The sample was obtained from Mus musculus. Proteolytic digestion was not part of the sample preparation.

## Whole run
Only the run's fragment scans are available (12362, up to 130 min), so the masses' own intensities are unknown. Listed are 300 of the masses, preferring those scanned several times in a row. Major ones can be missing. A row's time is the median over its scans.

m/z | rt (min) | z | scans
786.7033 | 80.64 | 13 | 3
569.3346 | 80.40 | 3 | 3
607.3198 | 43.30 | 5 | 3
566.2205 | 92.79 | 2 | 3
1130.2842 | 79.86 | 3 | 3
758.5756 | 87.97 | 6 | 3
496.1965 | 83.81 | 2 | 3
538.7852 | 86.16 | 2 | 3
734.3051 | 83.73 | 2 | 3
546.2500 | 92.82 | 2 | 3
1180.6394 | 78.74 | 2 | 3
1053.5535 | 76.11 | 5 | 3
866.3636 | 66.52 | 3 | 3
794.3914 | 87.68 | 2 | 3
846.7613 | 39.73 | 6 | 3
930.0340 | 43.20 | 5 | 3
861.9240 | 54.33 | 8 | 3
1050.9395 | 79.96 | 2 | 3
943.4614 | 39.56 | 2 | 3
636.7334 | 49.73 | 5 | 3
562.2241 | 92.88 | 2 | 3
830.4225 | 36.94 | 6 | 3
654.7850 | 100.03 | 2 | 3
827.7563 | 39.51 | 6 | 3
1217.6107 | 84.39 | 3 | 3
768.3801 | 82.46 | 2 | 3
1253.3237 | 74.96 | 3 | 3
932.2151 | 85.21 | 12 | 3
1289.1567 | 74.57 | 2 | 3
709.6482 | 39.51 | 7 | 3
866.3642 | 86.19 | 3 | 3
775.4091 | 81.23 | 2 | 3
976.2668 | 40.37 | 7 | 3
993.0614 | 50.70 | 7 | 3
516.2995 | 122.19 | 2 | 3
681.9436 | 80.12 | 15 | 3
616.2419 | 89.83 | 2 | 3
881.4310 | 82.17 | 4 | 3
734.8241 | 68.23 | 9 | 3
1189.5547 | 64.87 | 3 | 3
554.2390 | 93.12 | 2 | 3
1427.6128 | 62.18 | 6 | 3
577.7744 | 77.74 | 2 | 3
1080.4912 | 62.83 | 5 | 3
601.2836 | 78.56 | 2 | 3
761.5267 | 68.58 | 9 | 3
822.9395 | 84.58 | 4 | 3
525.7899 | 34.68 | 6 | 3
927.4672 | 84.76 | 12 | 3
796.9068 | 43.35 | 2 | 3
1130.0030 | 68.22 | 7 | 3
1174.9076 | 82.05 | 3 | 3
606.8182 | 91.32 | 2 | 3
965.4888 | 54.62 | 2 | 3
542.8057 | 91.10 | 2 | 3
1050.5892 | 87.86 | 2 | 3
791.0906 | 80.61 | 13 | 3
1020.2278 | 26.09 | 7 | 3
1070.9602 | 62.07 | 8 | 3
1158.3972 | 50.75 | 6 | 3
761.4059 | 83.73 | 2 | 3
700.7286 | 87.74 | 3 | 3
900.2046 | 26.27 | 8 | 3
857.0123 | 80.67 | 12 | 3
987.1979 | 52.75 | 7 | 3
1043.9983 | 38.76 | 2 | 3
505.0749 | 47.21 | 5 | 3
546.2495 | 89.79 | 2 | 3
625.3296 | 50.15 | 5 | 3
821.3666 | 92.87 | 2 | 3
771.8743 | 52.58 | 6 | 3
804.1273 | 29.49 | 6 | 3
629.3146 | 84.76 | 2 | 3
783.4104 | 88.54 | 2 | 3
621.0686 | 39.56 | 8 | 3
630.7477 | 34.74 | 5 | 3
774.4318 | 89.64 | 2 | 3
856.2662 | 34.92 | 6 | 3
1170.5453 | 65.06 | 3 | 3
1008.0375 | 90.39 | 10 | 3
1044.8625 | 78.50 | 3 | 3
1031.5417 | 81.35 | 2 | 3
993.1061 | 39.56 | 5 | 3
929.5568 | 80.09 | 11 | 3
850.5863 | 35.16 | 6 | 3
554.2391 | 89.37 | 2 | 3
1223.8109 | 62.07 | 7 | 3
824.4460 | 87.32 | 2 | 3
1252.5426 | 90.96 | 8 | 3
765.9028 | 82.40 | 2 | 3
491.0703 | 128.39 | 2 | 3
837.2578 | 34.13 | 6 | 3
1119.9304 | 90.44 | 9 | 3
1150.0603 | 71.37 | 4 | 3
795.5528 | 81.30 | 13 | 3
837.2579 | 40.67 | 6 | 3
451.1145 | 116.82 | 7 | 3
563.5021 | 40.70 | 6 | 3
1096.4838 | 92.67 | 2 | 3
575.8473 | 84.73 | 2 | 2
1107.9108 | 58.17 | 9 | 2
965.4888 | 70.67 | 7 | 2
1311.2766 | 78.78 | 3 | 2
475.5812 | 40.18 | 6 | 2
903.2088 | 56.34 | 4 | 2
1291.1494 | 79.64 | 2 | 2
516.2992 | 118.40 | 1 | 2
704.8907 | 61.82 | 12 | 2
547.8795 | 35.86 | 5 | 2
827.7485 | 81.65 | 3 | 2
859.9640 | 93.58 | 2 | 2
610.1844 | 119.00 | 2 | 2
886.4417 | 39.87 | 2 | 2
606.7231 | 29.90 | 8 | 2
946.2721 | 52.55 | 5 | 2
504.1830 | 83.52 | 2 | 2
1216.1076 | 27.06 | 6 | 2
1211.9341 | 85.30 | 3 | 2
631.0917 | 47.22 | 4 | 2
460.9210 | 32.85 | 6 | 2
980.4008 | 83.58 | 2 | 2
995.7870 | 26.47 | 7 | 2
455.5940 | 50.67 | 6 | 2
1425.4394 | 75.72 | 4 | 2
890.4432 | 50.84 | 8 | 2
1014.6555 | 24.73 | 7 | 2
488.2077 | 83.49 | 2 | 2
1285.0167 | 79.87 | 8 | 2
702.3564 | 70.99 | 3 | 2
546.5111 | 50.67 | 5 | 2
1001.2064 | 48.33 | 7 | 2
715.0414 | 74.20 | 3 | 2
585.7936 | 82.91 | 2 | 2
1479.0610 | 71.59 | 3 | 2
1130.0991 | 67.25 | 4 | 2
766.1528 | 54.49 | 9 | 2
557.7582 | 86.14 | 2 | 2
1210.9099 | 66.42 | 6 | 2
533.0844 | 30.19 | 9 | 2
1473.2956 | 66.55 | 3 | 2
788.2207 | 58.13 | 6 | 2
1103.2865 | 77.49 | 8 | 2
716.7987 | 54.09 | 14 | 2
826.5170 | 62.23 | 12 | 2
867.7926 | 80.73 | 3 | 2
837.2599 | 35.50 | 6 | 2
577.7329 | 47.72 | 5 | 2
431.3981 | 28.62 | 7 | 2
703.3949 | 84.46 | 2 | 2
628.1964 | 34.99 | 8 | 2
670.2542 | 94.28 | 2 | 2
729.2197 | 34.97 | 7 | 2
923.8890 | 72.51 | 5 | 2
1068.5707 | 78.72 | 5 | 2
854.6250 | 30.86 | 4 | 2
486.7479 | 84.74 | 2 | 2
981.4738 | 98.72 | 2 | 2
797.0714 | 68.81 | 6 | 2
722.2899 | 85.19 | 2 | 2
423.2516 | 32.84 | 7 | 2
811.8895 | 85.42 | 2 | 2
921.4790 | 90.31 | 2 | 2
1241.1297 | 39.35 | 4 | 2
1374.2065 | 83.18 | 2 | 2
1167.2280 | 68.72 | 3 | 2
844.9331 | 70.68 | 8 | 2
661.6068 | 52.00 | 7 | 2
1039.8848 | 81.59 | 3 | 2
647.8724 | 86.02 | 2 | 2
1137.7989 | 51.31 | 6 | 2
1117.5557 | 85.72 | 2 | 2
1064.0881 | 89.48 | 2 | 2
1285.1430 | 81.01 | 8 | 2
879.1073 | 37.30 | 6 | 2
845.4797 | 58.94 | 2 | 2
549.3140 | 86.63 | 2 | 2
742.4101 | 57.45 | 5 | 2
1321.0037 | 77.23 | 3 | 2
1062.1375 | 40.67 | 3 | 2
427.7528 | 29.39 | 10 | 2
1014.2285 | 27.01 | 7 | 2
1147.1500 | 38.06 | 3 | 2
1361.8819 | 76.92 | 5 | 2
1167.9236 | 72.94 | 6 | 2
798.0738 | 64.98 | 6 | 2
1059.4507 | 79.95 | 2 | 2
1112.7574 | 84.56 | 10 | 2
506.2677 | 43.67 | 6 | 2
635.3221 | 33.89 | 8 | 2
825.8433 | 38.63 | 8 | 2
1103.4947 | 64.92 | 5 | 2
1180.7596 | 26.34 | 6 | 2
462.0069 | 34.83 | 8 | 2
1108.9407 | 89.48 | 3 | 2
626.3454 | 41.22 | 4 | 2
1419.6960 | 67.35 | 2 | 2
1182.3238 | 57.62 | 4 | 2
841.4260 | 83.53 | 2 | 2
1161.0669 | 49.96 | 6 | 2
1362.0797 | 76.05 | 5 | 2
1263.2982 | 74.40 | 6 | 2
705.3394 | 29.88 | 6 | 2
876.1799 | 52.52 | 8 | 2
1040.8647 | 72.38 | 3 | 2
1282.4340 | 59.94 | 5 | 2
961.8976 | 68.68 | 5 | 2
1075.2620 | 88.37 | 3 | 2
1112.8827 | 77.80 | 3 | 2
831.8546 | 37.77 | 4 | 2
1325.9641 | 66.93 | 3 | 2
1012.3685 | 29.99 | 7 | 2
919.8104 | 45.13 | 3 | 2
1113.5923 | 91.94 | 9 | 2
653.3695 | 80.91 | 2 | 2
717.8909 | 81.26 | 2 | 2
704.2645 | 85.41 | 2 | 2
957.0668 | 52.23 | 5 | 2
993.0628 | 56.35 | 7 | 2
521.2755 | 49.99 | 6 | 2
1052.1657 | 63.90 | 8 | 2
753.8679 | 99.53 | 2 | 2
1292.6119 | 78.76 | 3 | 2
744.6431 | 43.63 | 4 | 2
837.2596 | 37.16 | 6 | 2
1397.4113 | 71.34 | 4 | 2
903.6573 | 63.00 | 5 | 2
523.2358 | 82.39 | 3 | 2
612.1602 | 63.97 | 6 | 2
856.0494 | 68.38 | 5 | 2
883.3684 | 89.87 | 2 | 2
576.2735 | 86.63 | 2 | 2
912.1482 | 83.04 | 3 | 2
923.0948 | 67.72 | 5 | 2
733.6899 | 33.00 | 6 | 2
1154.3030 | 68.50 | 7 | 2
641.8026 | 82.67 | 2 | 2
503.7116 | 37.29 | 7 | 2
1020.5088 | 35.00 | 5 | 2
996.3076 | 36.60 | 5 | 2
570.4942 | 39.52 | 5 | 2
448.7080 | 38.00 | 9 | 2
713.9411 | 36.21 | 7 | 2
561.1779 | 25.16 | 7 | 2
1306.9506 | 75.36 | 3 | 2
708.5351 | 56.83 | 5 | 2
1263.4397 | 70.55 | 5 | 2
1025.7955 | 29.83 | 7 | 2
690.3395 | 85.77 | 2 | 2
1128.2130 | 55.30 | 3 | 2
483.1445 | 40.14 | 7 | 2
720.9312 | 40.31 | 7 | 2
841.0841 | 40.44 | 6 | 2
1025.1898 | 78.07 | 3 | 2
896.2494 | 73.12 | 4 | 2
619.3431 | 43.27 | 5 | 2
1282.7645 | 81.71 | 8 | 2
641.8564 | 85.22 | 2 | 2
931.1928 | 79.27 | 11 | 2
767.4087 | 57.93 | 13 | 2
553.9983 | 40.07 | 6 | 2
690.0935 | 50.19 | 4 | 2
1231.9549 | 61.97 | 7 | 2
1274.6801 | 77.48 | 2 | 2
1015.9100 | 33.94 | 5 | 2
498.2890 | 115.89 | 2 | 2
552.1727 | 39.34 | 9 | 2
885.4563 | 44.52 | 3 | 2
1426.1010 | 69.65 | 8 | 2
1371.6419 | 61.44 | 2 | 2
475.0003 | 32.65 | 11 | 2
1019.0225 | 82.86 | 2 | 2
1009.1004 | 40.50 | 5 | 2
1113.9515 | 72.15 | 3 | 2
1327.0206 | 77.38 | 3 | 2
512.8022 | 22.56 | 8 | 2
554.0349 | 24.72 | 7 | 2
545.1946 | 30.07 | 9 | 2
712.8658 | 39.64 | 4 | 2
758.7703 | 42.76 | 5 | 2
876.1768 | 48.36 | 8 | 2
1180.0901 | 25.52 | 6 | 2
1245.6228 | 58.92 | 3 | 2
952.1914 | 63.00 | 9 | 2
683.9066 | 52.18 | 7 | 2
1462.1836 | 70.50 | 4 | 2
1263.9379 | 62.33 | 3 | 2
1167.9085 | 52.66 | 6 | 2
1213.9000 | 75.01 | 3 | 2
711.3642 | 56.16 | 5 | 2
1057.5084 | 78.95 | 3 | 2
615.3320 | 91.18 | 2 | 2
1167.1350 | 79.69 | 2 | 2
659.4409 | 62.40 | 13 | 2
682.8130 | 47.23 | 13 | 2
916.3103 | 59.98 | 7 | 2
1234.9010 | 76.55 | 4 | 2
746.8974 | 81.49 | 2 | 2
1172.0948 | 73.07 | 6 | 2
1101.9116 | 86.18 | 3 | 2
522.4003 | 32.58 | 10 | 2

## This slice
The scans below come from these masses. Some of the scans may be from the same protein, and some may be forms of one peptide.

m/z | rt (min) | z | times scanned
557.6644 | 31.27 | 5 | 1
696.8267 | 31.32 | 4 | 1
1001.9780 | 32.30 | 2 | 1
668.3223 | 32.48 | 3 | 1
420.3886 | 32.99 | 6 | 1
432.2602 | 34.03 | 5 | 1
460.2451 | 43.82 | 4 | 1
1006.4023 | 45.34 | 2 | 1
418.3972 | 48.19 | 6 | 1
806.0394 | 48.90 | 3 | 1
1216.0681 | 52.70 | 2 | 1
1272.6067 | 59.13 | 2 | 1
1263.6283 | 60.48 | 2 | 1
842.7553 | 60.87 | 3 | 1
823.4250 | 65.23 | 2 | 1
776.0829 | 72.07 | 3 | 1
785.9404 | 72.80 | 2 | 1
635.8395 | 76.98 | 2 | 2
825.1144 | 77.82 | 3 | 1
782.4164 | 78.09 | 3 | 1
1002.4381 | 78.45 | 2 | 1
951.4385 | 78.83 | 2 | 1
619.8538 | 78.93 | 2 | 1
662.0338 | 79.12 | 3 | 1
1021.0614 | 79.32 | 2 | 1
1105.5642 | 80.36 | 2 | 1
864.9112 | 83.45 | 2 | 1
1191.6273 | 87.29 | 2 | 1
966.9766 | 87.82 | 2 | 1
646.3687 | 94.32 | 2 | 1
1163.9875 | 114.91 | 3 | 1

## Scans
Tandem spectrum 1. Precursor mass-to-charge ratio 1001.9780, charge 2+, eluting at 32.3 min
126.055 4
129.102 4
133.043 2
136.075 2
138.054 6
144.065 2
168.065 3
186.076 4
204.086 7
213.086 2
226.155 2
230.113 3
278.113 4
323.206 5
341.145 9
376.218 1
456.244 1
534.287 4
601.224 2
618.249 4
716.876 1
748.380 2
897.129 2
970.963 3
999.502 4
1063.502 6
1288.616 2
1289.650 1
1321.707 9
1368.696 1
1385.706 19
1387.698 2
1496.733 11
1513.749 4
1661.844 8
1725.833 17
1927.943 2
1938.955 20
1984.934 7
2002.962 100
Ions assigned: y13 = 1385.706; y16 = 1725.833; y14-NH3 = 1496.733; PDQ internal = 341.145; y13-CH4SO = 1321.707; y16-CH4SO = 1661.844; y10 = 1063.502; PPK internal = 323.206; b2 = 278.113; y14 = 1513.749; y5 = 534.287; y1-H2O = 129.102; b5 = 618.249; y10-CH4SO = 999.502; b5-NH3 = 601.224; y14-H2O^2+ = 748.380; imm(Y) = 136.075; y3 = 376.218
Leading candidate: YNPDQPPKPGM[Oxidation]IDSATQK
P(correct): 0.85
Lower-ranked matches: n/a
From: Fibrinogen gamma chain (Fgg, Q8VCM7)

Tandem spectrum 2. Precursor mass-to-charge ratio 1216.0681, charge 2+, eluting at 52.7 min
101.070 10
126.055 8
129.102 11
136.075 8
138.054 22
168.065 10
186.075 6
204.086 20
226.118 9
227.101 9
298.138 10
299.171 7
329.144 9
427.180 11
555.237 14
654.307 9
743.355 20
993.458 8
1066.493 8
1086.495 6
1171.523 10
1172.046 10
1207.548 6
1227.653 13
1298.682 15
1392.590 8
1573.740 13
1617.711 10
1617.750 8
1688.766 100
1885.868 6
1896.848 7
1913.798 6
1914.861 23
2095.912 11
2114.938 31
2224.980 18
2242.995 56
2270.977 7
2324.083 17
Ions assigned: b16 = 1688.766; b21 = 2242.995; b20 = 2114.938; b18 = 1914.861; y7 = 743.355; b21-H2O = 2224.980; b13 = 1298.682; PEAEQ internal = 555.237; b15 = 1573.740; b12 = 1227.653; PEAE internal = 427.180; imm(Q) = 101.070; PEA internal = 298.138; PEAEQV internal = 654.307; PE internal = 227.101; AEQ internal = 329.144; PQ internal = 226.118; b19^2+ = 993.458; y3-H2O = 299.171; b18-H2O = 1896.848; parent-NH3^2+ = 1207.548
Leading candidate: APQGTGLGFRELAC[Carbamidomethyl]DDPEAEQVA
P(correct): 0.90
Lower-ranked matches: n/a
From: Alpha-2-HS-glycoprotein (Ahsg, P29699)

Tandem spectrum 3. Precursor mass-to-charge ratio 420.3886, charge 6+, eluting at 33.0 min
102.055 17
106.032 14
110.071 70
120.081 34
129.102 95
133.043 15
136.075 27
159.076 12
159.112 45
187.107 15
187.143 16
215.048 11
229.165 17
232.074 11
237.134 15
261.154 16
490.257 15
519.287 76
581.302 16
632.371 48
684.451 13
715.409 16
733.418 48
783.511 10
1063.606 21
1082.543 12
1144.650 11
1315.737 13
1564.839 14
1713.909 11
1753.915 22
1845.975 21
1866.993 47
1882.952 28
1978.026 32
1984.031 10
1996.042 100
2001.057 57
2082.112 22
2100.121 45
Ions assigned: y5 = 519.287; imm(H) = 110.071; y18 = 2001.057; y6 = 632.371; y7 = 733.418; SV-CO internal = 159.112; y19 = 2100.121; y19-H2O = 2082.112; y10 = 1063.606; y17-H2O = 1845.975; imm(E) = 102.055; y7-H2O = 715.409; SV internal = 187.107; VH internal = 237.134; imm(C(cam)) = 133.043; y14 = 1564.839; b2 = 232.074; y18-NH3 = 1984.031
Leading candidate: AC[Carbamidomethyl]SVVHEGLHNHLTTKTISRSLG
P(correct): 0.90
Lower-ranked matches: n/a
From: Ig-like domain-containing protein (Q9D8L4)

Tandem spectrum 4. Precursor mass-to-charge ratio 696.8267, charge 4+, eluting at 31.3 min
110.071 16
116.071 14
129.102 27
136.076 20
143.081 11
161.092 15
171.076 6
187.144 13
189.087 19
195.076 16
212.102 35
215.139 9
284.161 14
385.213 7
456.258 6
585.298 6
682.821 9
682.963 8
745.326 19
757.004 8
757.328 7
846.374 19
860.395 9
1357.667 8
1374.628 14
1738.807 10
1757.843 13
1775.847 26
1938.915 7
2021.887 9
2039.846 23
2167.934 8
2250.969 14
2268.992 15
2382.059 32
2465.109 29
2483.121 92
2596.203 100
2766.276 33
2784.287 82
Ions assigned: y21 = 2596.203; y20 = 2483.121; parent = 2784.287; y19 = 2382.059; y20-H2O = 2465.109; y1-H2O = 129.102; b15 = 1775.847; y16 = 2039.846; imm(Y) = 136.076; b2 = 189.087; y7 = 846.374; y6 = 745.326; imm(H) = 110.071; a2 = 161.092; y18 = 2268.992; y18-H2O = 2250.969; b3-H2O = 284.161; b15-H2O = 1757.843; TL-CO internal = 187.144; TL internal = 215.139; y17 = 2167.934; y18^3+ = 757.004; y3 = 385.213; b16 = 1938.915; b2-H2O = 171.076; y4 = 456.258; y5 = 585.298
Leading candidate: STLTLTKDEYERHNSYTC[Carbamidomethyl]EATHK
P(correct): 0.99
Lower-ranked matches: n/a
From: Ig-like domain-containing protein (Q5XFY8)

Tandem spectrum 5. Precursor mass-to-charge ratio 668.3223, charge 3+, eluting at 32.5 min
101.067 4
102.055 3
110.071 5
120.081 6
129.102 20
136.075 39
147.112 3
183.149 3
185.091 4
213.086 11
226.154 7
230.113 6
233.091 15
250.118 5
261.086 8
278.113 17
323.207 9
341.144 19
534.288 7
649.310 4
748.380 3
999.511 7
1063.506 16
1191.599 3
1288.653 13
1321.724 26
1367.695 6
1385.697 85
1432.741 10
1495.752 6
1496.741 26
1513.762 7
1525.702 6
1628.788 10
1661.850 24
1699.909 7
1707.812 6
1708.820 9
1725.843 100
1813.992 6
The same neutral mass as scan 1, in a different charge state and at about the same time. Recurring here: scan 1's b2, y5, y10, y13, y14 and y16.
Ions assigned: y16 = 1725.843; y13 = 1385.697; imm(Y) = 136.075; y14-NH3 = 1496.741; y16-CH4SO = 1661.850; y1-H2O = 129.102; PDQ internal = 341.144; b2 = 278.113; y10 = 1063.506; y12 = 1288.653; PD internal = 213.086; y15 = 1628.788; y16-NH3 = 1708.820; PPK internal = 323.207; b2-NH3 = 261.086; y14 = 1513.762; PK internal = 226.154; y10-CH4SO = 999.511; y5 = 534.288; TQ internal = 230.113; y14-H2O = 1495.752; y13-H2O = 1367.695; a2 = 250.118; y6 = 649.310; PD-CO internal = 185.091; y1 = 147.112; y14-H2O^2+ = 748.380; y11 = 1191.599
Leading candidate: YNPDQPPKPGM[Oxidation]IDSATQK
P(correct): 0.95
Lower-ranked matches: n/a
From: Fibrinogen gamma chain (Fgg, Q8VCM7)

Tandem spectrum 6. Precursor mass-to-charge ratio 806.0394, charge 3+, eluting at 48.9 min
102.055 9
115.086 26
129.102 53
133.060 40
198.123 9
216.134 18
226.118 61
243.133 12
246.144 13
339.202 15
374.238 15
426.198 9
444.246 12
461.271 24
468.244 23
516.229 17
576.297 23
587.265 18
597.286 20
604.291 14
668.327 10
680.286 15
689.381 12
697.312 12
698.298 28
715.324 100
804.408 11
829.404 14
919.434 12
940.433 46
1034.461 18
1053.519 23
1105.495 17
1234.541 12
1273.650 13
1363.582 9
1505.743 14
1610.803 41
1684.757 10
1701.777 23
Ions assigned: b6 = 715.324; QP internal = 226.118; b8 = 940.433; y1 = 133.060; b6-NH3 = 698.298; y4 = 461.271; y5 = 576.297; b9 = 1053.519; PQLE internal = 468.244; y15 = 1701.777; PQLEE internal = 597.286; SK internal = 216.134; b5 = 587.265; y9 = 1034.461; b4 = 516.229; y10 = 1105.495; PQL internal = 339.202; y3 = 374.238; y2 = 246.144; y11 = 1234.541; LE internal = 243.133; b6-H2O = 697.312; y4-NH3 = 444.246; y6 = 689.381; y8 = 919.434; y7 = 804.408; y15-NH3 = 1684.757; PQLEEA internal = 668.327; QP-CO internal = 198.123; imm(E) = 102.055; y12 = 1363.582
Leading candidate: [Acetyl]-TEKDAQPQLEEADDDLDSKLN
P(correct): 0.99
Lower-ranked matches: n/a
From: Rho GDP-dissociation inhibitor 2 (Arhgdib, Q61599)

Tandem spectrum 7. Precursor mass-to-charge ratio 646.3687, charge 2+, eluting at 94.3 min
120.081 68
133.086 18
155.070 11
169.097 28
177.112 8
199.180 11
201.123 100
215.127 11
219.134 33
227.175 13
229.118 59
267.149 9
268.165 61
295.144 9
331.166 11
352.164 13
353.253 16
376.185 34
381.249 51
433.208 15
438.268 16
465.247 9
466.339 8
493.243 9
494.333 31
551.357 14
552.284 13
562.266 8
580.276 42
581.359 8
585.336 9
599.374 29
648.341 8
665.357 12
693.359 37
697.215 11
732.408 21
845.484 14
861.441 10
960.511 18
Ions assigned: a2 = 201.123; imm(F) = 120.081; GIP internal = 268.165; b2 = 229.118; IPAV internal = 381.249; b5 = 580.276; b6 = 693.359; b3 = 376.185; y2 = 219.134; PAVLL internal = 494.333; y6 = 599.374; PA internal = 169.097; b9 = 960.511; LL internal = 227.175; FFG internal = 352.164; LL-CO internal = 199.180; b8 = 861.441; FF internal = 295.144; FF-CO internal = 267.149; IFFG internal = 465.247; y6-H2O = 581.359; b5-H2O = 562.266
Leading candidate: DIFFGIPAVLLS
P(correct): 0.98
Lower-ranked matches: n/a
From: Carboxylesterase 1C (Ces1c, P23953)

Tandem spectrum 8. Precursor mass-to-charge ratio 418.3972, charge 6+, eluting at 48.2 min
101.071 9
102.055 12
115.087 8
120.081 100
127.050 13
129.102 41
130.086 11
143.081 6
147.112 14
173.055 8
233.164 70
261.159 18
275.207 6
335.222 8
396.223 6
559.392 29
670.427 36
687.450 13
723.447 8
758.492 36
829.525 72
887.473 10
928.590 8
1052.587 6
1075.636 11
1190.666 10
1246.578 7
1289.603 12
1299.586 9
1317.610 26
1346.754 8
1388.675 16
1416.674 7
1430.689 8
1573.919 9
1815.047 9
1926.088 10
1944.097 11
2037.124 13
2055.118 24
Ions assigned: imm(F) = 120.081; y8 = 829.525; a2 = 233.164; y1-H2O = 129.102; y6-NH3 = 670.427; y7 = 758.492; y5 = 559.392; y19-H2O = 2055.118; b2 = 261.159; y1 = 147.112; y6 = 687.450; imm(E) = 102.055; y18 = 1944.097; y1-NH3 = 130.086; y18-H2O = 1926.088; y17 = 1815.047; imm(Q) = 101.071; GD internal = 173.055; AA-CO internal = 115.087; y9 = 928.590; AA internal = 143.081; y2 = 275.207
Leading candidate: FLGDEETVRKAMEAVAAQGKVKK
P(correct): 0.90
Lower-ranked matches: n/a
From: Phosphoglycerate mutase 1 (Pgam1, Q9DBJ1)

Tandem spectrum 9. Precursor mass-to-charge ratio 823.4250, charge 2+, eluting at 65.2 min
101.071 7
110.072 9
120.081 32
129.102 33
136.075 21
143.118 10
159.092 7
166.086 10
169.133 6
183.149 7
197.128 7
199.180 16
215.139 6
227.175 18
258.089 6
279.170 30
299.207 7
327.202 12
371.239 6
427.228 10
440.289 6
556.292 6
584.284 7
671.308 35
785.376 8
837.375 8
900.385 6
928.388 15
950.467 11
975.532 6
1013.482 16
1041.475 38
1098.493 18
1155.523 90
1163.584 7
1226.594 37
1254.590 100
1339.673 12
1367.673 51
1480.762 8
Ions assigned: b12 = 1254.590; b11 = 1155.523; b13 = 1367.673; b9 = 1041.475; a12 = 1226.594; b6 = 671.308; imm(F) = 120.081; y2 = 279.170; b10 = 1098.493; IL internal = 227.175; a9 = 1013.482; IL-CO internal = 199.180; b8 = 928.388; IGGV internal = 327.202; a13 = 1339.673; y1 = 166.086; b14 = 1480.762; PC[Carbamidomethyl]IGGV internal = 584.284; PC[Carbamidomethyl] internal = 258.089; y9 = 975.532
Leading candidate: ADDRVNPC[Carbamidomethyl]IGGVILF
P(correct): 0.99
Lower-ranked matches: n/a
From: Fructose-bisphosphate aldolase A (Aldoa, P05064)

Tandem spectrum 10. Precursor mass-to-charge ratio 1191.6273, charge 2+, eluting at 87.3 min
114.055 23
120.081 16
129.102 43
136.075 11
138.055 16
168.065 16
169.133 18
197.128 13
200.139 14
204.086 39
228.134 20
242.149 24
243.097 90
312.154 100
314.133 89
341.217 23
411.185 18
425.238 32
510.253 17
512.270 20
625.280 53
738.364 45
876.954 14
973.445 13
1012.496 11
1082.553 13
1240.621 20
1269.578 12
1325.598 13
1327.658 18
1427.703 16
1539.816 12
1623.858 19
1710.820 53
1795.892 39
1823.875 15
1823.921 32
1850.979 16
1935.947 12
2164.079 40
Ions assigned: PVD internal = 312.154; b2 = 243.097; b3 = 314.133; b6 = 625.280; b16 = 1710.820; b7 = 738.364; a17 = 1795.892; PVDL internal = 425.238; LQ internal = 242.149; LQV internal = 341.217; b1 = 114.055; NL internal = 228.134; PVDLS internal = 512.270; b4 = 411.185; PV-CO internal = 169.133; b5 = 510.253; b17 = 1823.875; NL-CO internal = 200.139; PV internal = 197.128; b20^2+ = 1082.553; y14-H2O = 1539.816
Leading candidate: [Acetyl]-AEAPVDLSTGDNLEQKILQVLS
P(correct): 0.99
Lower-ranked matches: n/a
From: Z-DNA-binding protein 1 (Zbp1, Q9QY24)

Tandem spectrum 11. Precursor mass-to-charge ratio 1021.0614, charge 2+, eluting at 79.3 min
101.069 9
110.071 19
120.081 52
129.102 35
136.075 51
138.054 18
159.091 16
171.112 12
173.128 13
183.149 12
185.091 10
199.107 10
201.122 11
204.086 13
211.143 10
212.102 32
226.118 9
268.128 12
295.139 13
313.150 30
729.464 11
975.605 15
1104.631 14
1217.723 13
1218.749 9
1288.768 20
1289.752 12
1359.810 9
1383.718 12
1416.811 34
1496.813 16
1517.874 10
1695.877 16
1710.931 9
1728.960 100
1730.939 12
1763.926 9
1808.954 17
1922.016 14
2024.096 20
Ions assigned: y16 = 1728.960; imm(F) = 120.081; y13 = 1416.811; b3 = 212.102; b4 = 313.150; y11 = 1288.768; b18 = 1808.954; b17 = 1695.877; y8 = 975.605; b19 = 1922.016; y9 = 1104.631; b4-H2O = 295.139; y10 = 1217.723; PT-CO internal = 171.112; y6 = 729.464; y14 = 1517.874; PT internal = 199.107; y16-H2O = 1710.931; y12 = 1359.810
Leading candidate: GGPTPNTGAALEFVLRNILT
P(correct): 0.99
Lower-ranked matches: n/a
From: Collagen alpha-3(VI) chain (Col6a3, E9PWQ3)

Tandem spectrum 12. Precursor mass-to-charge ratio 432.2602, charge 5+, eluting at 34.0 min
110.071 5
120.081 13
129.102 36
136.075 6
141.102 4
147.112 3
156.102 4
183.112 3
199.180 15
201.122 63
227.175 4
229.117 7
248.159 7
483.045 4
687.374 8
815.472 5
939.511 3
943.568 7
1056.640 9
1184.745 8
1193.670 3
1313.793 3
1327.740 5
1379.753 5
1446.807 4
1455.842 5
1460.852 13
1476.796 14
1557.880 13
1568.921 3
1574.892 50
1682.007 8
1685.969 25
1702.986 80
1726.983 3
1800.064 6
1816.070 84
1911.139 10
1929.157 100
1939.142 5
Ions assigned: y16 = 1929.157; y15 = 1816.070; y14 = 1702.986; a2 = 201.122; y13 = 1574.892; y1-H2O = 129.102; y14-NH3 = 1685.969; II-CO internal = 199.180; y13-NH3 = 1557.880; imm(F) = 120.081; y12 = 1460.852; y16-H2O = 1911.139; y9 = 1056.640; y10 = 1184.745; y6 = 687.374; y2 = 248.159; b2 = 229.117; y8 = 943.568; y7 = 815.472; II internal = 227.175; y11 = 1313.793; y1 = 147.112
Leading candidate: DIILKNFEKLKKPRGETK
P(correct): 0.99
Lower-ranked matches: n/a
From: Proteasome activator complex subunit 1 (Psme1, P97371)

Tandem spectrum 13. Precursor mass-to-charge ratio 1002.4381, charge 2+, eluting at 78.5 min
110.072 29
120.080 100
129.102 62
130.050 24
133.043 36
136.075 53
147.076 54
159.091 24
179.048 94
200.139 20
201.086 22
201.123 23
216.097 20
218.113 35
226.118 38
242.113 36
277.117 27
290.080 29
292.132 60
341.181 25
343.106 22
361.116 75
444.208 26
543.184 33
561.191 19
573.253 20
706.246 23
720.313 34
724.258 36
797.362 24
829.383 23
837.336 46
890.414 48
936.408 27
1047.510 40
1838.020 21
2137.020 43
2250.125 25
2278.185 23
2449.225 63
Ions assigned: imm(F) = 120.080; y1 = 179.048; b3 = 361.116; y2 = 292.132; imm(Y) = 136.075; b7 = 837.336; b6 = 724.258; imm(C(cam)) = 133.043; b5-H2O = 543.184; C[Carbamidomethyl]E internal = 290.080; FE internal = 277.117; b8 = 936.408; DTNL internal = 444.208; b6-H2O = 706.246; b3-H2O = 343.106; b2 = 201.086; TN internal = 216.097; b5 = 561.191
Leading candidate: EAC[Carbamidomethyl]EAYLVGLFEDTNLC[Carbamidomethyl]
P(correct): 0.99
Lower-ranked matches: n/a
From: Histone H3.1 (H3c1, P68433)

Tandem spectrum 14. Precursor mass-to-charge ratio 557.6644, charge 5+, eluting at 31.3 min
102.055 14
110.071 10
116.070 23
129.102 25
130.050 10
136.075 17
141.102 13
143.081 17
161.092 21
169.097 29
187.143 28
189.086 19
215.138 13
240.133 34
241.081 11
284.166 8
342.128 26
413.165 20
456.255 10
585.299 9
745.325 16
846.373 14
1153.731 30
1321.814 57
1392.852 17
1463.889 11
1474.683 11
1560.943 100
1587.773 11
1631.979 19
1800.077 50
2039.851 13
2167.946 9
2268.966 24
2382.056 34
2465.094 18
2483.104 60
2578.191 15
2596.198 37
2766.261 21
The same neutral mass as scan 4, at another charge and at about the same time. The peaks in common include scan 4's y6, y7, y16, y17, y18, y19, y20 and y21.
Ions assigned: y20 = 2483.104; y21 = 2596.198; y19 = 2382.056; y1-H2O = 129.102; y18 = 2268.966; a2 = 161.092; b2 = 189.086; y20-H2O = 2465.094; imm(Y) = 136.075; y6 = 745.325; y21-H2O = 2578.191; imm(E) = 102.055; y7 = 846.373; y16 = 2039.851; y4 = 456.255; imm(H) = 110.071; y5 = 585.299; y17 = 2167.946; b3-H2O = 284.166
Leading candidate: STLTLTKDEYERHNSYTC[Carbamidomethyl]EATHK
P(correct): 0.90
Lower-ranked matches: n/a
From: Ig-like domain-containing protein (Q5XFY8)

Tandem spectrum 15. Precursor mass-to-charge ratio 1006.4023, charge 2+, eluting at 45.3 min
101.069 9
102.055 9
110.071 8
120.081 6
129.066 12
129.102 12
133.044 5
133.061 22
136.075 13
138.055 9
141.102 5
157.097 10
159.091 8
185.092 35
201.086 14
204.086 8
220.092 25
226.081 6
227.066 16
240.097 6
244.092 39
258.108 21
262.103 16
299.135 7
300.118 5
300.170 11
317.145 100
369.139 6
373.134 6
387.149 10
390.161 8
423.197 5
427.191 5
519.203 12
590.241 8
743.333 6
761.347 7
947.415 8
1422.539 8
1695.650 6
Ions assigned: y2-H2O = 244.092; y1 = 133.061; AGE internal = 258.108; y2 = 262.103; y5 = 519.203; b2 = 300.170; AGEE internal = 387.149; imm(E) = 102.055; b9 = 947.415; y4 = 390.161; y6 = 590.241; imm(W) = 159.091; b13 = 1422.539; b7 = 761.347; y4-NH3 = 373.134; b7-H2O = 743.333; AGE-H2O internal = 240.097; imm(C(cam)) = 133.044
Leading candidate: LWTSDSAGEEC[Carbamidomethyl]DAAEGAEN
P(correct): 0.90
Lower-ranked matches: n/a
From: 14-3-3 protein theta (Ywhaq, P68254)

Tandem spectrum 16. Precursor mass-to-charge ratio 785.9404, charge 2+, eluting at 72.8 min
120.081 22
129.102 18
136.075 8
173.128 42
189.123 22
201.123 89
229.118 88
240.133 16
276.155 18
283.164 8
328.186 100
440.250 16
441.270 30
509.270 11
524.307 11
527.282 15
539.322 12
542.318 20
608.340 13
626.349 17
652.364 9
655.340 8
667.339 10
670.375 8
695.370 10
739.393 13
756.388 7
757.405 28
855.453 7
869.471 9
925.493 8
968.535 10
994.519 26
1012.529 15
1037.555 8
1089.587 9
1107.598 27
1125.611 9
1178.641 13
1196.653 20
Ions assigned: b3 = 328.186; a2 = 201.123; b2 = 229.118; b4 = 441.270; b7 = 757.405; b11-H2O = 1107.598; b10-H2O = 994.519; y2 = 189.123; b5 = 542.318; b12 = 1196.653; y3 = 276.155; PASLA internal = 440.250; b10 = 1012.529; b12-H2O = 1178.641; b7-H2O = 739.393; b5-H2O = 524.307; b11 = 1125.611; b6-H2O = 652.364; b9 = 925.493; b6 = 670.375
Leading candidate: DIVLTQSPASLAVSLG
P(correct): 0.99
Lower-ranked matches: n/a
From: Ig kappa chain V-III region PC 7769 (P01669)

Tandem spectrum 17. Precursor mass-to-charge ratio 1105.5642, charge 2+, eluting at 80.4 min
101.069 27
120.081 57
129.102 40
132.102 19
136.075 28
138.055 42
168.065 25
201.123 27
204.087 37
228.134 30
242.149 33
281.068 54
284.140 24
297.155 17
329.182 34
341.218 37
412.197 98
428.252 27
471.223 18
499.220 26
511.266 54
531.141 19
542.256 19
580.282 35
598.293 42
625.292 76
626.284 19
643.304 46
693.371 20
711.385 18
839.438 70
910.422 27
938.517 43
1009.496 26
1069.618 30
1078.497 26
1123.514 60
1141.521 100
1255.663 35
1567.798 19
Ions assigned: b11 = 1141.521; PWQ internal = 412.197; b7-H2O = 625.292; b11-H2O = 1123.514; PWQV internal = 511.266; b7 = 643.304; a2 = 129.102; y3-H2O = 341.218; y10 = 1255.663; SLQ internal = 329.182; y9 = 1069.618; imm(Q) = 101.069; QVSL internal = 428.252; y13 = 1567.798; b6 = 542.256; y1 = 132.102; b7-NH3 = 626.284; b5 = 471.223; PWQVSL internal = 711.385
Leading candidate: VGGQEATPNTWPWQVSLQVL
P(correct): 0.90
Lower-ranked matches: n/a
From: Chymotrypsin-like elastase family member 2A (Cela2a, P05208)

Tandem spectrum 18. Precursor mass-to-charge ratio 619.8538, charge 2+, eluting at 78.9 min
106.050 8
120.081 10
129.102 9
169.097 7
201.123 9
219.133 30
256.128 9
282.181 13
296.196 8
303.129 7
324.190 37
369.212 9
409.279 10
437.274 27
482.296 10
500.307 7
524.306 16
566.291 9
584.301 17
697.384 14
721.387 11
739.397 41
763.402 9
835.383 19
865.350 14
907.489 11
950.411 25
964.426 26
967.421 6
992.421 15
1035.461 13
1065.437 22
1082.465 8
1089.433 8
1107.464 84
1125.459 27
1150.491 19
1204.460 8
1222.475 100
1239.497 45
Ions assigned: b7 = 739.397; b3 = 324.190; y2 = 219.133; b4 = 437.274; b5 = 524.306; y7-H2O = 697.384; PAI internal = 282.181; b7-H2O = 721.387; b9 = 907.489; a4 = 409.279; y5-H2O = 482.296; SPAI internal = 369.212; y2-H2O = 201.123; SPA internal = 256.128; a3 = 296.196; y1 = 106.050; y5 = 500.307; SQS internal = 303.129
Leading candidate: [Gln->pyro-Glu]-QIVLSQSPAILS
P(correct): 0.99
Lower-ranked matches: n/a
From: Ig-like domain-containing protein (Q5XFY8)

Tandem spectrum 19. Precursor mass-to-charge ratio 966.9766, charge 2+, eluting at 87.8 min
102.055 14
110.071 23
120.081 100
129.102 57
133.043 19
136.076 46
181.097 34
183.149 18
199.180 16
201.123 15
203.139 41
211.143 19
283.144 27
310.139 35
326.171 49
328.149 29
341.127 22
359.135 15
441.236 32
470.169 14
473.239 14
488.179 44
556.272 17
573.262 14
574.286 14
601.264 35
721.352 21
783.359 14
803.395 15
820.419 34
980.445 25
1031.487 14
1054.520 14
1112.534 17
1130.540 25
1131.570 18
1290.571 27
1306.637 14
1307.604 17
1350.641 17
Ions assigned: imm(F) = 120.081; PLD internal = 326.171; imm(Y) = 136.076; C[Carbamidomethyl]PTE internal = 488.179; y2 = 203.139; PTE-H2O internal = 310.139; PTE internal = 328.149; b10 = 1290.571; a2 = 283.144; b9 = 1130.540; C[Carbamidomethyl]PT-H2O internal = 341.127; PLDFTF internal = 721.352; imm(C(cam)) = 133.043; b9-H2O = 1112.534; C[Carbamidomethyl]PT internal = 359.135; y7 = 803.395; PLDFT internal = 574.286; b6 = 783.359; PLDF internal = 473.239; imm(E) = 102.055; b8 = 1031.487
Leading candidate: FYPLDFTFVC[Carbamidomethyl]PTEIIA
P(correct): 0.90
Lower-ranked matches: n/a
From: Peroxiredoxin-4 (Prdx4, O08807) (or a close relative)

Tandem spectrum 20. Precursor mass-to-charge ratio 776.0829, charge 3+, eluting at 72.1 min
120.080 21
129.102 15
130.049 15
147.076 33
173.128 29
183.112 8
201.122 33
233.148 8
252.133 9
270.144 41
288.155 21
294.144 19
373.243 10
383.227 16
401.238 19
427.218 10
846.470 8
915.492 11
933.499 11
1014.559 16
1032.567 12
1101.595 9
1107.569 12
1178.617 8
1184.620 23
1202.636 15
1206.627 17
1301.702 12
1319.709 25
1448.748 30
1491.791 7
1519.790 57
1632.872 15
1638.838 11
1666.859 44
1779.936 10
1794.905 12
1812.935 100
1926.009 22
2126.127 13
Ions assigned: y15 = 1812.935; b3-H2O = 270.144; y1 = 147.076; b2 = 201.122; a2 = 173.128; y16 = 1926.009; imm(F) = 120.080; b3 = 288.155; b4 = 401.238; y2 = 294.144; b4-H2O = 383.227; y1-NH3 = 130.049; y18 = 2126.127; y15-H2O = 1794.905; PSLE internal = 427.218; a4 = 373.243; b2-H2O = 183.112
Leading candidate: LSSLLPSLETWKQHVLEAFQ
P(correct): 0.90
Lower-ranked matches: n/a
From: D-3-phosphoglycerate dehydrogenase (Phgdh, Q61753)

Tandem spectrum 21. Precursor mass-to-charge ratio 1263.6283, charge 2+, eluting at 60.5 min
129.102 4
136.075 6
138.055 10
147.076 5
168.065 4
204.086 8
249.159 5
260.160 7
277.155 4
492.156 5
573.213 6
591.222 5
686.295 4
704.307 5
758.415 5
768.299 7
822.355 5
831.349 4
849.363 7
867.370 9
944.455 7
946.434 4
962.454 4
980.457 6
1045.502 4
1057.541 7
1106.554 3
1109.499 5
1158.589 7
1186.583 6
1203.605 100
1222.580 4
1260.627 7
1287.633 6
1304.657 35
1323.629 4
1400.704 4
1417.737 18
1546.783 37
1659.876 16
Ions assigned: y10 = 1203.605; y13 = 1546.783; y11 = 1304.657; y12 = 1417.737; y14 = 1659.876; b8 = 867.370; y2 = 260.160; b7 = 768.299; b8-H2O = 849.363; y10-NH3 = 1186.583; imm(Y) = 136.075; b9 = 980.457; y11-NH3 = 1287.633; a2 = 249.159; y1 = 147.076; b10 = 1109.499; y6 = 758.415; y12-NH3 = 1400.704; b12 = 1323.629; b2 = 277.155; b11 = 1222.580; b9-H2O = 962.454; y9 = 1106.554
Leading candidate: LYSSSDDVIELTPSNFNREVIQ
P(correct): 0.99
Lower-ranked matches: n/a
From: Protein disulfide-isomerase A6 (Pdia6, Q922R8)

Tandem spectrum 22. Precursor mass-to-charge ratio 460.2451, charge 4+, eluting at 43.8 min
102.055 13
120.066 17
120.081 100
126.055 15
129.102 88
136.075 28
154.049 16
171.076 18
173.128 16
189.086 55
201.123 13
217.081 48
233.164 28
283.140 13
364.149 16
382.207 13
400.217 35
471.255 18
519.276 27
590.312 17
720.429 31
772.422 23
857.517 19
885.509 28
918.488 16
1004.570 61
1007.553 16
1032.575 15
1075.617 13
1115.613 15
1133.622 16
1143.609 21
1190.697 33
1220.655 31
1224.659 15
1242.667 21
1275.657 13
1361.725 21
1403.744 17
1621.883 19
Ions assigned: imm(F) = 120.081; a2 = 189.086; b2 = 217.081; GDKV internal = 400.217; y5 = 519.276; y12 = 1361.725; y14 = 1621.883; y6 = 590.312; y1 = 120.066; b3 = 364.149; y2-H2O = 201.123; y1-H2O = 102.055
Leading candidate: SEFLGKRPWFAGDKVT
P(correct): 0.90
Lower-ranked matches: n/a
From: Glutathione S-transferase Mu 1 (Gstm1, P10649) (or a close relative)

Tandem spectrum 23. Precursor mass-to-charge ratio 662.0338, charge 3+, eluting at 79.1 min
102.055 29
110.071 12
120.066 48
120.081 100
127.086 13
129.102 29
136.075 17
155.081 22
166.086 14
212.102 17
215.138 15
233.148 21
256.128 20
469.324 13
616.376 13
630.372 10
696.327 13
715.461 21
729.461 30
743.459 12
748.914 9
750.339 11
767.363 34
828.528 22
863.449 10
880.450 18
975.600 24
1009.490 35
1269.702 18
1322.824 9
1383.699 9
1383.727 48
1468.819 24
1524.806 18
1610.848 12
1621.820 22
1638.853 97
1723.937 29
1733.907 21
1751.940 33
Compared with scan 11, this peptide measures about 57.03 Da lighter. Shared peaks include scan 11's y6 and y8. Shifted by that mass: scan 11's b4 to 256.128 (b3 here), b17 to 1638.853 (b16 here), b18 to 1751.940 (b17 here).
Ions assigned: imm(F) = 120.081; b16 = 1638.853; y1 = 120.066; b11 = 1009.490; b9 = 767.363; b17 = 1751.940; y6 = 729.461; a17 = 1723.937; y1-H2O = 102.055; y8 = 975.600; b16-NH3 = 1621.820; b2 = 155.081; y7 = 828.528; y2 = 233.148; b17-H2O = 1733.907; b3 = 256.128; b10 = 880.450; b15 = 1524.806; PN internal = 212.102; y2-H2O = 215.138; b8 = 696.327; y5 = 616.376; a2 = 127.086; a16 = 1610.848; b9-NH3 = 750.339
Leading candidate: GPTPNTGAALEFVLRNILT
P(correct): 0.99
Lower-ranked matches: n/a
From: Collagen alpha-3(VI) chain (Col6a3, E9PWQ3)

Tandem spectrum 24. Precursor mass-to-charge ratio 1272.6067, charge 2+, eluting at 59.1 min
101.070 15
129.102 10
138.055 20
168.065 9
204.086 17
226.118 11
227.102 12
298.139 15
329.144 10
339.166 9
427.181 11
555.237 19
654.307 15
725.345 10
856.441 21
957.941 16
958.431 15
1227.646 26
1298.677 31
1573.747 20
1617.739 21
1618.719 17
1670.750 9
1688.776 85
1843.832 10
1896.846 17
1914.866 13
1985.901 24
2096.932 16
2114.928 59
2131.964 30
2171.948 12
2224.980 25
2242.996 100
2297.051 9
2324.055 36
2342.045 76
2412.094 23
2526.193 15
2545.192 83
Against scan 2, the neutral mass is about 113.08 Da heavier. Recurring here: that scan's b12, b13, b15, b16, b18, b20 and b21. Moved by the same mass: that scan's y7 to 856.441 (y8 here).
Ions assigned: b21 = 2242.996; b16 = 1688.776; b22 = 2342.045; b20 = 2114.928; b22-H2O = 2324.055; b13 = 1298.677; b12 = 1227.646; b21-H2O = 2224.980; b19 = 1985.901; y8 = 856.441; b15 = 1573.747; PEAEQ internal = 555.237; b18-H2O = 1896.846; b18^2+ = 957.941; b20-H2O = 2096.932; PEA internal = 298.139; imm(Q) = 101.070; PEAEQV internal = 654.307; b18 = 1914.866; PE internal = 227.102; PQ internal = 226.118; PEAE internal = 427.181; AEQ internal = 329.144; b16-H2O = 1670.750
Leading candidate: APQGTGLGFRELAC[Carbamidomethyl]DDPEAEQVAL
P(correct): 0.90
Lower-ranked matches: n/a
From: Alpha-2-HS-glycoprotein (Ahsg, P29699)

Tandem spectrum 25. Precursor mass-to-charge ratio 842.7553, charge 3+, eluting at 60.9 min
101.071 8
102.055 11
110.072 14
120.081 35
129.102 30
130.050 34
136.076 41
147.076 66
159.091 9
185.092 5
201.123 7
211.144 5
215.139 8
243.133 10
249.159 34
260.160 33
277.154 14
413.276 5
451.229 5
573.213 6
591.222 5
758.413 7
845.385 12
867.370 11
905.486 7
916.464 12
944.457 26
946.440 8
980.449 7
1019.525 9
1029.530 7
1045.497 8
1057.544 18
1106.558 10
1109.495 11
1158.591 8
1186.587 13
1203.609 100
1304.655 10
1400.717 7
Same neutral mass as scan 21, in a different charge state and at about the same time. The peaks in common include scan 21's b9, b10, y1, y2, y6, y9, y10 and y11.
Ions assigned: y10 = 1203.609; y1 = 147.076; imm(Y) = 136.076; imm(F) = 120.081; a2 = 249.159; y1-NH3 = 130.050; y2 = 260.160; b2 = 277.154; y10-NH3 = 1186.587; b8 = 867.370; b10 = 1109.495; imm(E) = 102.055; y2-NH3 = 243.133; y11 = 1304.655; y9 = 1106.558; y8 = 1019.525; imm(Q) = 101.071; LT internal = 215.139; y6 = 758.413; y12-NH3 = 1400.717; b9 = 980.449; y7 = 905.486; PS internal = 185.092
Leading candidate: LYSSSDDVIELTPSNFNREVIQ
P(correct): 0.99
Lower-ranked matches: n/a
From: Protein disulfide-isomerase A6 (Pdia6, Q922R8)

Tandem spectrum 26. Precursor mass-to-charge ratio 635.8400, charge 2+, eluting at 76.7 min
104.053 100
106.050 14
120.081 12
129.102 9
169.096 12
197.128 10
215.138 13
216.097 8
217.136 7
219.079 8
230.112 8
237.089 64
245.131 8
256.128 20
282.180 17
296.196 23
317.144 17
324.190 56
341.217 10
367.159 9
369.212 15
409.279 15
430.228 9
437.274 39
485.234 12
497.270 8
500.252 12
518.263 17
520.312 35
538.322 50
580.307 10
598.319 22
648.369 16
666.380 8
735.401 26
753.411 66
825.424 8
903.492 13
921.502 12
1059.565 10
Ions assigned: imm(M) = 104.053; b7 = 753.411; y2 = 237.089; b3 = 324.190; b5 = 538.322; b4 = 437.274; b5-H2O = 520.312; b7-H2O = 735.401; a3 = 296.196; SPA internal = 256.128; PAI internal = 282.180; y5 = 518.263; TQS internal = 317.144; b6-H2O = 648.369; SPAI internal = 369.212; a4 = 409.279; y1 = 106.050; b9-H2O = 903.492; LT internal = 215.138; y5-H2O = 500.252; b9 = 921.502; PA internal = 169.096; a2 = 197.128; LTQS internal = 430.228; b6 = 666.380; TQ internal = 230.112; y2-H2O = 219.079; IM internal = 245.131; QS internal = 216.097; IM-CO internal = 217.136
Leading candidate: [Gln->pyro-Glu]-QIVLTQSPAIMS
P(correct): 0.95
Lower-ranked matches: n/a
From: a variant or close relative of Ig-like domain-containing protein (Q5XFY8)

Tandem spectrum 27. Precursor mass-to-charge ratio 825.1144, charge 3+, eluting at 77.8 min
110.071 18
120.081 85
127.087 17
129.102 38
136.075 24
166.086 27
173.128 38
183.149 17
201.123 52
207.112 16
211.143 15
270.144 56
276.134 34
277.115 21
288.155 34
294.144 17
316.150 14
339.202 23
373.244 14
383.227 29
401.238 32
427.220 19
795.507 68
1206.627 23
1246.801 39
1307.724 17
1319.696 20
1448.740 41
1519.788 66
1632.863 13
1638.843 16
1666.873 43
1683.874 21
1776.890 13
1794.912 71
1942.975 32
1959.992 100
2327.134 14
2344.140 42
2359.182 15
Against scan 20, this peptide measures about 147.09 Da heavier. Shared peaks include that scan's b2, b3 and b4. Shifted by that mass: that scan's y15 to 1959.992 (y16 here).
Ions assigned: y16 = 1959.992; imm(F) = 120.081; b3-H2O = 270.144; b2 = 201.123; a2 = 173.128; y2-H2O = 276.134; b3 = 288.155; b4 = 401.238; y16-NH3 = 1942.975; b4-H2O = 383.227; y1 = 166.086; y2-NH3 = 277.115; PSLE internal = 427.220; imm(H) = 110.071; LP-CO internal = 183.149; y2 = 294.144; LP internal = 211.143; a4 = 373.244
Leading candidate: LSSLLPSLETWKQHVLEAFQF
P(correct): 0.90
Lower-ranked matches: n/a
From: D-3-phosphoglycerate dehydrogenase (Phgdh, Q61753)

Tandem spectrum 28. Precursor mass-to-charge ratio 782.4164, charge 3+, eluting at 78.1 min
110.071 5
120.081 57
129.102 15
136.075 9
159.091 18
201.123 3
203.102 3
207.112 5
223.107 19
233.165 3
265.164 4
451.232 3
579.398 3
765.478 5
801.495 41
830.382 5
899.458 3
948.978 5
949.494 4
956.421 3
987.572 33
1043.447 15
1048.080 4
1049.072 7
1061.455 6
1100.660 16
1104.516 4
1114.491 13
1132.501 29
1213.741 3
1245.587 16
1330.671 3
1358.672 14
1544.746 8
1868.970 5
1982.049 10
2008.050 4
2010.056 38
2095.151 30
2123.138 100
Ions assigned: b19 = 2123.138; imm(F) = 120.081; y7 = 801.495; b18 = 2010.056; y8 = 987.572; a19 = 2095.151; b11 = 1132.501; y2 = 223.107; imm(W) = 159.091; b12 = 1245.587; y9 = 1100.660; b10-H2O = 1043.447; b13 = 1358.672; b11-H2O = 1114.491; a18 = 1982.049; b14 = 1544.746; b7 = 830.382; b16^2+ = 899.458; b9-H2O = 956.421; y10 = 1213.741; a13 = 1330.671; PRVLL internal = 579.398
Leading candidate: [Acetyl]-SLC[Carbamidomethyl]ERAASGSALLWPRVLLFG
P(correct): 0.99
Lower-ranked matches: n/a
From: Isoamyl acetate-hydrolyzing esterase 1 homolog (Iah1, Q9DB29)

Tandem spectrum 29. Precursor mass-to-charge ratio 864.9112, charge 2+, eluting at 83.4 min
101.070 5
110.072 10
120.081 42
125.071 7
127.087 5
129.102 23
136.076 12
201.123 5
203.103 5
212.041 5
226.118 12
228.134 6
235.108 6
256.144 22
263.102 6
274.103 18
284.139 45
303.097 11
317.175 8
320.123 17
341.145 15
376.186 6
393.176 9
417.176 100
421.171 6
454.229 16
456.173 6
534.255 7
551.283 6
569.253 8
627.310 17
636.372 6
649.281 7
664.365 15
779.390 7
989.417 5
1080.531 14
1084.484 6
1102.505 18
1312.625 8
Ions assigned: y3 = 417.176; PW internal = 284.139; imm(F) = 120.081; PW-CO internal = 256.144; b10 = 1102.505; b3 = 274.103; y2 = 320.123; y5 = 627.310; LDPQ internal = 454.229; DPQ internal = 341.145; PQDLPL internal = 664.365; y9 = 1080.531; PQ internal = 226.118; a4 = 393.176; b6 = 649.281; b5 = 534.255; b10-H2O = 1084.484; DFL internal = 376.186; b4 = 421.171; PQDLP internal = 551.283; DPQD internal = 456.173; DF internal = 263.102; DF-CO internal = 235.108; imm(Q) = 101.070; b9 = 989.417
Leading candidate: SADFLDPQDLPLPWD
P(correct): 0.99
Lower-ranked matches: n/a
From: Myocardin-related transcription factor B (Mrtfb, P59759)

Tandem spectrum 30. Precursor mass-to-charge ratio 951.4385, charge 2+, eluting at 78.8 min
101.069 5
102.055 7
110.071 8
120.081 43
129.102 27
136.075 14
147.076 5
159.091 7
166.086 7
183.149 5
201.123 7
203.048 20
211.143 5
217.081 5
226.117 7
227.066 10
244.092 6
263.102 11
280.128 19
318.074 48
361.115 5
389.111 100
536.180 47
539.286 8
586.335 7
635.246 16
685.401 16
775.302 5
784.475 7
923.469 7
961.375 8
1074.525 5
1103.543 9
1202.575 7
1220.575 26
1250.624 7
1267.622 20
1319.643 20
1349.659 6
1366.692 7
Ions assigned: b3 = 389.111; b2 = 318.074; b4 = 536.180; imm(F) = 120.081; b10 = 1220.575; y11 = 1267.622; b1 = 203.048; b11 = 1319.643; y2 = 280.128; b5 = 635.246; y2-NH3 = 263.102; b8-H2O = 961.375; imm(W) = 159.091; y1 = 166.086; imm(E) = 102.055; y12 = 1366.692; EN internal = 244.092; y12-NH3 = 1349.659; a3 = 361.115; b7-H2O = 775.302; SE internal = 217.081
Leading candidate: [Acetyl]-C[Carbamidomethyl]DAFVGTWKLVSSENF
P(correct): 0.99
Lower-ranked matches: n/a
From: Fatty acid-binding protein, adipocyte (Fabp4, P04117)

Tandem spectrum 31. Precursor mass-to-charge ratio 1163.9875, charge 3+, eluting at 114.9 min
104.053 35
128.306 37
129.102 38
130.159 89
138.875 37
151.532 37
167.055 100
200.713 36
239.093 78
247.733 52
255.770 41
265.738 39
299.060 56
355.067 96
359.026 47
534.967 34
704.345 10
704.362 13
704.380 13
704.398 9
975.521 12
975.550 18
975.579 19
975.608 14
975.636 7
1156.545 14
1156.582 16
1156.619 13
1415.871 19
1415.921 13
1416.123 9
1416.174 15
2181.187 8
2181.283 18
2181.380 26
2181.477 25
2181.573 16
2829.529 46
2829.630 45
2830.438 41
Ions assigned: none made
Leading candidate: not identified

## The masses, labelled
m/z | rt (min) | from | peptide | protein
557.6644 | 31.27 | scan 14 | STLTLTKDEYERHNSYTC[Carbamidomethyl]EATHK | Ig-like domain-containing protein (Q5XFY8)
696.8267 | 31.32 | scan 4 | STLTLTKDEYERHNSYTC[Carbamidomethyl]EATHK | Ig-like domain-containing protein (Q5XFY8)
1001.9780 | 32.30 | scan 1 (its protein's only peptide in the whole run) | YNPDQPPKPGM[Oxidation]IDSATQK | Fgg (rests on one peptide)
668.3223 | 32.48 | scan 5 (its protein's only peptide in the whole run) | YNPDQPPKPGM[Oxidation]IDSATQK | Fgg (rests on one peptide)
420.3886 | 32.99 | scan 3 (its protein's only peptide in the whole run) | AC[Carbamidomethyl]SVVHEGLHNHLTTKTISRSLG | Ig-like domain-containing protein (Q9D8L4) (rests on one peptide)
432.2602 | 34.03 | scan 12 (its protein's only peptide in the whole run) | DIILKNFEKLKKPRGETK | Psme1 (rests on one peptide)
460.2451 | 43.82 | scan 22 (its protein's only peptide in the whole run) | SEFLGKRPWFAGDKVT | Gstm1 (or a close relative) (rests on one peptide)
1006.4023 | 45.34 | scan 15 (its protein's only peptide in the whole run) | LWTSDSAGEEC[Carbamidomethyl]DAAEGAEN | Ywhaq (rests on one peptide)
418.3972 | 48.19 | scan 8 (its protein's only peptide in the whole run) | FLGDEETVRKAMEAVAAQGKVKK | Pgam1 (rests on one peptide)
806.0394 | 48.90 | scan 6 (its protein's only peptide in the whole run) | [Acetyl]-TEKDAQPQLEEADDDLDSKLN | Arhgdib (rests on one peptide)
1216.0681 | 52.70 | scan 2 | APQGTGLGFRELAC[Carbamidomethyl]DDPEAEQVA | Ahsg
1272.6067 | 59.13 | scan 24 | APQGTGLGFRELAC[Carbamidomethyl]DDPEAEQVAL | Ahsg
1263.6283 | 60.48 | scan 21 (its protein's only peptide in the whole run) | LYSSSDDVIELTPSNFNREVIQ | Pdia6 (rests on one peptide)
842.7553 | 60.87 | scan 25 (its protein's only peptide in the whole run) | LYSSSDDVIELTPSNFNREVIQ | Pdia6 (rests on one peptide)
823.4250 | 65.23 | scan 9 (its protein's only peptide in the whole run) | ADDRVNPC[Carbamidomethyl]IGGVILF | Aldoa (rests on one peptide)
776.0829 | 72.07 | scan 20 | LSSLLPSLETWKQHVLEAFQ | Phgdh
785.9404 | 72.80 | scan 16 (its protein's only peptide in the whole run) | DIVLTQSPASLAVSLG | Ig kappa chain V-III region PC 7769 (P01669) (rests on one peptide)
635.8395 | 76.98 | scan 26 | [Gln->pyro-Glu]-QIVLTQSPAIMS | a variant or close relative of Ig-like domain-containing protein (Q5XFY8)
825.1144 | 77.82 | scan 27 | LSSLLPSLETWKQHVLEAFQF | Phgdh
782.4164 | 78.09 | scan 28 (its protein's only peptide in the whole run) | [Acetyl]-SLC[Carbamidomethyl]ERAASGSALLWPRVLLFG | Iah1 (rests on one peptide)
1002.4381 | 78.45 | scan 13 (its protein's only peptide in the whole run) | EAC[Carbamidomethyl]EAYLVGLFEDTNLC[Carbamidomethyl] | H3c1 (rests on one peptide)
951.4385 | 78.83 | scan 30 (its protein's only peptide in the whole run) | [Acetyl]-C[Carbamidomethyl]DAFVGTWKLVSSENF | Fabp4 (rests on one peptide)
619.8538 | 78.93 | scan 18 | [Gln->pyro-Glu]-QIVLSQSPAILS | Ig-like domain-containing protein (Q5XFY8)
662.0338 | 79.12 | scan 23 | GPTPNTGAALEFVLRNILT | Col6a3
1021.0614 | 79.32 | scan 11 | GGPTPNTGAALEFVLRNILT | Col6a3
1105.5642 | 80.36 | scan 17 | VGGQEATPNTWPWQVSLQVL | Cela2a
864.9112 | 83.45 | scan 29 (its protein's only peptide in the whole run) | SADFLDPQDLPLPWD | Mrtfb (rests on one peptide)
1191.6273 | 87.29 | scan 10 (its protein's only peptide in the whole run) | [Acetyl]-AEAPVDLSTGDNLEQKILQVLS | Zbp1 (rests on one peptide)
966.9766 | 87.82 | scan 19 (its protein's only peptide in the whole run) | FYPLDFTFVC[Carbamidomethyl]PTEIIA | Prdx4 (or a close relative) (rests on one peptide)
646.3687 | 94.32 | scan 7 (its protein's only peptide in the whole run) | DIFFGIPAVLLS | Ces1c (rests on one peptide)
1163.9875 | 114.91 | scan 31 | unknown | -

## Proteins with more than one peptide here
- Scans 2 and 24: 2 peptides of Alpha-2-HS-glycoprotein (Ahsg, P29699). These scans cover residues 19-42 of its 345 residues.
- Scans 4, 14, 18 and 26: 3 peptides of Ig-like domain-containing protein (Q5XFY8) or of its close relatives.
- Scans 11 and 23: 2 peptides of Collagen alpha-3(VI) chain (Col6a3, E9PWQ3). These scans cover residues 1099-1118 of its 3284 residues.
- Scans 20 and 27: 2 peptides of D-3-phosphoglycerate dehydrogenase (Phgdh, Q61753). These scans cover residues 511-531 of its 533 residues.